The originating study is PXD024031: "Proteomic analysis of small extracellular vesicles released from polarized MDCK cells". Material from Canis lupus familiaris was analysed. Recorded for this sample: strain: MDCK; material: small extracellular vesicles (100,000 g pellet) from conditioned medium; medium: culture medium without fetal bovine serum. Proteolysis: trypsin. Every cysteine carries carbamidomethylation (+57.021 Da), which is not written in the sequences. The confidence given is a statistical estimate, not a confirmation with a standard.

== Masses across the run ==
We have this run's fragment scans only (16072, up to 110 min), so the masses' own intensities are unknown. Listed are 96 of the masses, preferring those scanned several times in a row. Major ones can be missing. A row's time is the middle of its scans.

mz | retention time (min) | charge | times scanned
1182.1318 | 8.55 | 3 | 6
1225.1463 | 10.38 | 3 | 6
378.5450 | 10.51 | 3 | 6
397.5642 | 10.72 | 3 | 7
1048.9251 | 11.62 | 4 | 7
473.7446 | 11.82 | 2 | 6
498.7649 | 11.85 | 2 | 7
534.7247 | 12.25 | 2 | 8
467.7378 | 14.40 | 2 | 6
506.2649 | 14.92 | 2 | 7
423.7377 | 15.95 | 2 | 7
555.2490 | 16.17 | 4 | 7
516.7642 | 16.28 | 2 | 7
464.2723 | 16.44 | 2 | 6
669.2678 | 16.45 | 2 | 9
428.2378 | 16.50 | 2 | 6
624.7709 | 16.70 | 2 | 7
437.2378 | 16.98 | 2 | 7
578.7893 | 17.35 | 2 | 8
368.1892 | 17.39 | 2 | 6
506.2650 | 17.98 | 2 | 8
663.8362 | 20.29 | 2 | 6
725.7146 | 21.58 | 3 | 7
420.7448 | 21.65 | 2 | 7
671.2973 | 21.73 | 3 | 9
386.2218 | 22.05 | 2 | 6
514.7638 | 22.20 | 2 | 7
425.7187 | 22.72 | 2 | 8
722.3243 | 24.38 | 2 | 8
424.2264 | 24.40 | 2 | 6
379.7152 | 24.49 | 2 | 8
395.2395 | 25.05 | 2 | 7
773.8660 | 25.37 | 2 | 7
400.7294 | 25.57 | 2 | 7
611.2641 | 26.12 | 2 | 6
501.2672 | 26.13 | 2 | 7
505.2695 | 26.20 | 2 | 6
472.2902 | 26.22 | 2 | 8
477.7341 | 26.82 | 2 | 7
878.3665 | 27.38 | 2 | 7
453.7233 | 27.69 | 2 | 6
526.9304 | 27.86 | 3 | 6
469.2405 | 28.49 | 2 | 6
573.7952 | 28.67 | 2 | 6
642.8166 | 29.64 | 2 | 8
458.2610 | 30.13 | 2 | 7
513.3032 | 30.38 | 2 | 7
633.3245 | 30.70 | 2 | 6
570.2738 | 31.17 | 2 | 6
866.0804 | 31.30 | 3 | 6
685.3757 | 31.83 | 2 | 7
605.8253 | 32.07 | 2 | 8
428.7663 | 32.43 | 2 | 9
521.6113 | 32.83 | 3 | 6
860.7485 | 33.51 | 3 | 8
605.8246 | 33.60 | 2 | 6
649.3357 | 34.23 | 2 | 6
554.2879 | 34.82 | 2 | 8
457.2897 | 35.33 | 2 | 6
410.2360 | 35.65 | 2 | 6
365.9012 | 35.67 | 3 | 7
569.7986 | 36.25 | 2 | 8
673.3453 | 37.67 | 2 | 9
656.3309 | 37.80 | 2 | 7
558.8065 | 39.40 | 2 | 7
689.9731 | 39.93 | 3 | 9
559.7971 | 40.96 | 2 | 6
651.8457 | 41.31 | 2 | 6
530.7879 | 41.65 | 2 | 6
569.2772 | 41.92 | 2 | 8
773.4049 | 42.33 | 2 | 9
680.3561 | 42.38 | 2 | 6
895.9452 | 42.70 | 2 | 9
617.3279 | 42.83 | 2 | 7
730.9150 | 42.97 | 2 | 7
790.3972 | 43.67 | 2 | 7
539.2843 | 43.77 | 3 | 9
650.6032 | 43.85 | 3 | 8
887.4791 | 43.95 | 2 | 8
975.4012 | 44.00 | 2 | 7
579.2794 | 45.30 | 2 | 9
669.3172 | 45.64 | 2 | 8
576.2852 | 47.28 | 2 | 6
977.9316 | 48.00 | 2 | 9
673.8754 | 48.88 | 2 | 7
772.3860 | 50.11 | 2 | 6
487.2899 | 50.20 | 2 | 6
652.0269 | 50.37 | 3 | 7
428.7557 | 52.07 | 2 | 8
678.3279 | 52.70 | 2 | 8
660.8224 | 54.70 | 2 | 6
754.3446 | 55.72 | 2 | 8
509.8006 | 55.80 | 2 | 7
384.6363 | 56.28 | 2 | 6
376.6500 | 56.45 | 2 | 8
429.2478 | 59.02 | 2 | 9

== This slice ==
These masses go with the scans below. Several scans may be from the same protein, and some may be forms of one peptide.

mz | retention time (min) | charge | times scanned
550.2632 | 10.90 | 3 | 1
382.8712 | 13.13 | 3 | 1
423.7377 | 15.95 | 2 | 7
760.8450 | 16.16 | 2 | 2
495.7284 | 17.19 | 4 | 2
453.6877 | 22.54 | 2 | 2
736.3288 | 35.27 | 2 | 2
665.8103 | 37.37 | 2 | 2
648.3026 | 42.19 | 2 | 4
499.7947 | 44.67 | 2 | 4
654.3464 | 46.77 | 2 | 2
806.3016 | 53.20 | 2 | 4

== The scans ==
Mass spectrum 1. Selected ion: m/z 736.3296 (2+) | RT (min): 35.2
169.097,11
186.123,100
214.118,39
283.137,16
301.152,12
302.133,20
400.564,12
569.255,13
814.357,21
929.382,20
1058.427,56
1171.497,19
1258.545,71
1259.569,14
Leading candidate: NVSLEDSGTYACR (confidence 99%)
Fragment matches:
- 569.255: y4
- 814.357: y7
- 929.382: y8
- 1058.427: y9
- 1171.497: y10
- 1258.545: y11
- 214.118: b2
- 301.152: b3
- 283.137: b3-H2O
- 186.123: a2

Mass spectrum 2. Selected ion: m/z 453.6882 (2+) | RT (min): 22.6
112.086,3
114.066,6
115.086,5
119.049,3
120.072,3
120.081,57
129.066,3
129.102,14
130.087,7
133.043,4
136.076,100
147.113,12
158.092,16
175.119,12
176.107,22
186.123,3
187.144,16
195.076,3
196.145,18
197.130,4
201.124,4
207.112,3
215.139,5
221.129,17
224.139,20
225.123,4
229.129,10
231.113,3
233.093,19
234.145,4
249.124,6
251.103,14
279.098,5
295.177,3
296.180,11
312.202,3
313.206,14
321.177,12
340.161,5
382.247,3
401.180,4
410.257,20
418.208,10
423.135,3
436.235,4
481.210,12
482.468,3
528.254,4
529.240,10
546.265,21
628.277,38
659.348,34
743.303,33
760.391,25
Leading candidate: YDFCSSK (confidence 99%)
Fragment matches:
- 147.113: y1
- 234.145: y2
- 321.177: y3
- 481.210: y4
- 628.277: y5
- 743.303: y6
- 279.098: b2
- 129.102: y1-H2O
- 130.087: y1-NH3
- 251.103: a2
- 423.135: int DFC
- 120.081: immonium F
- 133.043: immonium C(cam)
- 136.076: immonium Y
Further peaks fit a co-eluting peptide: FTIQNER (2+, m/z 454.23): y1 175.119, b2 249.124, y3 418.208, y4 546.265, y5 659.348, y6 760.391

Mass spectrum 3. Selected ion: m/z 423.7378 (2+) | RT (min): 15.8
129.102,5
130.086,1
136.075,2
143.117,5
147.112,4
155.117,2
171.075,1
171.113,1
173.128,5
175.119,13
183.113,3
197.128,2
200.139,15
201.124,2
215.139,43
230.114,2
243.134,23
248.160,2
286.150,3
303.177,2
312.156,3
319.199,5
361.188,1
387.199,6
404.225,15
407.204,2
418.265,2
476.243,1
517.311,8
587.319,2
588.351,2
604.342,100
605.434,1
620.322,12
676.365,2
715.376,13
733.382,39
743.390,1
Leading candidate: IESITQR (confidence 99%)
Fragment matches:
- 175.119: y1
- 303.177: y2
- 404.225: y3
- 517.311: y4
- 604.342: y5
- 733.382: y6
- 243.134: b2
- 286.150: y2-NH3
- 387.199: y3-NH3
- 587.319: y5-NH3
- 715.376: y6-H2O
- 312.156: b3-H2O
- 215.139: a2
- 173.128: int SI-CO
- 183.113: int SI-H2O
- 201.124: int SI
- 230.114: int TQ

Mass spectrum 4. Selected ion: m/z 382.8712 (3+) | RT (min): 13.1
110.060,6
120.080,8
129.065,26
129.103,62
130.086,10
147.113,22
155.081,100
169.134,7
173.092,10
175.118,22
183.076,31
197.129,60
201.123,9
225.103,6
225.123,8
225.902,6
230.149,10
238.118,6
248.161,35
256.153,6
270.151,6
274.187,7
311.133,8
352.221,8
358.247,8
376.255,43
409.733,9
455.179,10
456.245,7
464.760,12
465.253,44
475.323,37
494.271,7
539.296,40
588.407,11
Leading candidate: EAQDDLVKTK (confidence 99%)
Fragment matches:
- 147.113: y1
- 248.161: y2
- 376.255: y3
- 475.323: y4
- 588.407: y5
- 352.221: y6 2+
- 409.733: y7 2+
- 129.103: y1-H2O
- 130.086: y1-NH3
- 230.149: y2-H2O
- 358.247: y3-H2O
- 464.760: y8-H2O 2+
- 465.253: y8-NH3 2+
- 183.076: b2-H2O
- 311.133: b3-H2O
- 173.092: a2

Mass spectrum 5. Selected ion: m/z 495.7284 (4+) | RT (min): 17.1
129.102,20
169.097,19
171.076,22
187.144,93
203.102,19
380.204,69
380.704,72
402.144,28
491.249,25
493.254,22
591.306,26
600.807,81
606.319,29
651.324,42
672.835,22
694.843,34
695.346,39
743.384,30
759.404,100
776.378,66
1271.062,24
Leading candidate: ACCTVSTSQELHKDTSR (confidence 90%)
Fragment matches:
- 606.319: y5
- 743.384: y6
- 493.254: y8 2+
- 600.807: y10 2+
- 651.324: y11 2+
- 694.843: y12 2+
- 695.346: y12 2+ isotope

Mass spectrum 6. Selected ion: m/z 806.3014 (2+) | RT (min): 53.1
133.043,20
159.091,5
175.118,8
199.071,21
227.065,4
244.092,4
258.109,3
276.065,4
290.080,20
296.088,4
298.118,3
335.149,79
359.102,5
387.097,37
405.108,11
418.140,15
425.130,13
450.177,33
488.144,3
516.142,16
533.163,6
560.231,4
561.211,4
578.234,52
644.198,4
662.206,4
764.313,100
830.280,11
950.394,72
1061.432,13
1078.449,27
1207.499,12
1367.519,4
Leading candidate: EDCEQWWQDCR (confidence 99%)
Fragment matches:
- 175.118: y1
- 335.149: y2
- 450.177: y3
- 578.234: y4
- 764.313: y5
- 950.394: y6
- 1078.449: y7
- 1207.499: y8
- 1367.519: y9
- 405.108: b3
- 662.206: b5
- 561.211: y4-NH3
- 1061.432: y7-NH3
- 227.065: b2-H2O
- 387.097: b3-H2O
- 516.142: b4-H2O
- 644.198: b5-H2O
- 830.280: b6-H2O
- 244.092: int QD
- 258.109: int EQ
- 276.065: int DC
- 290.080: int CE
- 418.140: int CEQ
- 533.163: int DCEQ
- 133.043: immonium C(cam)
- 159.091: immonium W

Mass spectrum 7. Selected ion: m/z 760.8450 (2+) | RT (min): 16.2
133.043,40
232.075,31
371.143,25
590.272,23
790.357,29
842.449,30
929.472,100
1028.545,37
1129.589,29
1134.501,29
Leading candidate: ACCTVSTSQELHK (confidence 90%)
Fragment matches:
- 842.449: y7
- 929.472: y8
- 1028.545: y9
- 1129.589: y10
- 232.075: b2
- 133.043: immonium C(cam)

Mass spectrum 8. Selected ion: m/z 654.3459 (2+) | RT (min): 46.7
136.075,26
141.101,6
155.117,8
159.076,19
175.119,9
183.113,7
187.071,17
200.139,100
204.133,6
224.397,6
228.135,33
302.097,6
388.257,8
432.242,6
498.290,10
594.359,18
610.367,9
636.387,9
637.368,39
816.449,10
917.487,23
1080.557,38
Leading candidate: NIYTGEEILQK (confidence 90%)
Fragment matches:
- 388.257: y3
- 816.449: y7
- 917.487: y8
- 1080.557: y9
- 228.135: b2
- 200.139: a2
- 159.076: int TG
- 187.071: int GE
- 136.075: immonium Y

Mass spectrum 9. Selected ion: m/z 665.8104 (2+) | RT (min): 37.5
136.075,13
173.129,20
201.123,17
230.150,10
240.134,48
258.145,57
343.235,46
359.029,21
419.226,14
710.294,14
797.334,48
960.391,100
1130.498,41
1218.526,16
Leading candidate: ISGIYSCMASNK (confidence 99%)
Fragment matches:
- 419.226: y4
- 710.294: y6
- 797.334: y7
- 960.391: y8
- 1130.498: y10
- 201.123: b2
- 258.145: b3
- 240.134: b3-H2O
- 173.129: a2
- 230.150: a3
- 136.075: immonium Y

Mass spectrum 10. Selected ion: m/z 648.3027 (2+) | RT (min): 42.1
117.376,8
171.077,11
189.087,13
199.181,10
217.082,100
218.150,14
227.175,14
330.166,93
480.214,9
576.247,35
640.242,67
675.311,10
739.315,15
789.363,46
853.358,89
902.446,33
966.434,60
Leading candidate: TDLLNVCM(ox)DAK (confidence 99%)
Fragment matches:
- 218.150: y2
- 480.214: y4
- 640.242: y5
- 739.315: y6
- 853.358: y7
- 966.434: y8
- 217.082: b2
- 330.166: b3
- 576.247: y5-CH4SO
- 675.311: y6-CH4SO
- 902.446: y8-CH4SO
- 189.087: a2
- 199.181: int LL-CO
- 227.175: int LL

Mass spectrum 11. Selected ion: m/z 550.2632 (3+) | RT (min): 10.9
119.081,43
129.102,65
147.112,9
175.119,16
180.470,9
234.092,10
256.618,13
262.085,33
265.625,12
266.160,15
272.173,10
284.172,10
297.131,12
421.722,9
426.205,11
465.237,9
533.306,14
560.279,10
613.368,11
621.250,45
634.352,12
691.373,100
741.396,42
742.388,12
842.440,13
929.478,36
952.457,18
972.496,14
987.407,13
Leading candidate: KACCTVSTSQELHK (confidence 90%)
Fragment matches:
- 147.112: y1
- 284.172: y2
- 741.396: y6
- 842.440: y7
- 421.722: y7 2+
- 929.478: y8
- 465.237: y8 2+
- 621.250: b5
- 129.102: y1-H2O
- 266.160: y2-H2O

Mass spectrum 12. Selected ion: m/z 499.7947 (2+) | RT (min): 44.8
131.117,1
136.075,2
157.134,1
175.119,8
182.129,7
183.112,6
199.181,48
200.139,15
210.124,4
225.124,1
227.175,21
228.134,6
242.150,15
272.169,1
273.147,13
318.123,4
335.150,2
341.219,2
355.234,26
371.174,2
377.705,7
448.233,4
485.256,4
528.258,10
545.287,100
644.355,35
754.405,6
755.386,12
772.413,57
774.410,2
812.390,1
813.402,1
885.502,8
Leading candidate: ILQVPLCR (confidence 99%)
Fragment matches:
- 175.119: y1
- 335.150: y2
- 448.233: y3
- 545.287: y4
- 273.147: y4 2+
- 644.355: y5
- 772.413: y6
- 885.502: y7
- 227.175: b2
- 355.234: b3
- 318.123: y2-NH3
- 528.258: y4-NH3
- 755.386: y6-NH3
- 199.181: a2
- 200.139: int QV-CO
- 228.134: int QV
- 242.150: int LQ
- 341.219: int LQV
- 371.174: int PLC

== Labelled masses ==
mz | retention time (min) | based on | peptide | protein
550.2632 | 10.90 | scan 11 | KACCTVSTSQELHK | Folate receptor-like domain-containing protein (A0A8C0MV58)
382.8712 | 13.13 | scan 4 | EAQDDLVKTK | EZR
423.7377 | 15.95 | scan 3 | IESITQR | FLT1
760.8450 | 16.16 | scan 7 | ACCTVSTSQELHK | Folate receptor-like domain-containing protein (A0A8C0MV58)
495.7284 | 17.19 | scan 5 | ACCTVSTSQELHKDTSR | Folate receptor-like domain-containing protein (A0A8C0MV58)
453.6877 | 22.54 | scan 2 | YDFCSSK | FLT1
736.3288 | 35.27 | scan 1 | NVSLEDSGTYACR | FLT1
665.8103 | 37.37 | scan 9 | ISGIYSCMASNK | FLT1
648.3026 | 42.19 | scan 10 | TDLLNVCM(ox)DAK | Folate receptor-like domain-containing protein (A0A8C0MV58)
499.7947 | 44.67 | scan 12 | ILQVPLCR | Folate receptor-like domain-containing protein (A0A8C0MV58)
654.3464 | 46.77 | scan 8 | NIYTGEEILQK | FLT1
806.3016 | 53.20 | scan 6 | EDCEQWWQDCR | Folate receptor-like domain-containing protein (A0A8C0MV58)

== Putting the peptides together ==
- Scans 1, 2, 3, 8 and 9: 5 peptides of Vascular endothelial growth factor receptor 1 (FLT1, A0A8C0NYS8). These scans cover residues 480-486, 502-508, 529-540, 625-637 and 640-650 of its 1337 residues.
- Scans 5, 6, 7, 10, 11 and 12: 6 peptides of Folate receptor-like domain-containing protein (LOC476816, A0A8C0MV58). These scans cover residues 33-43, 65-82 and 131-149 of its 263 residues.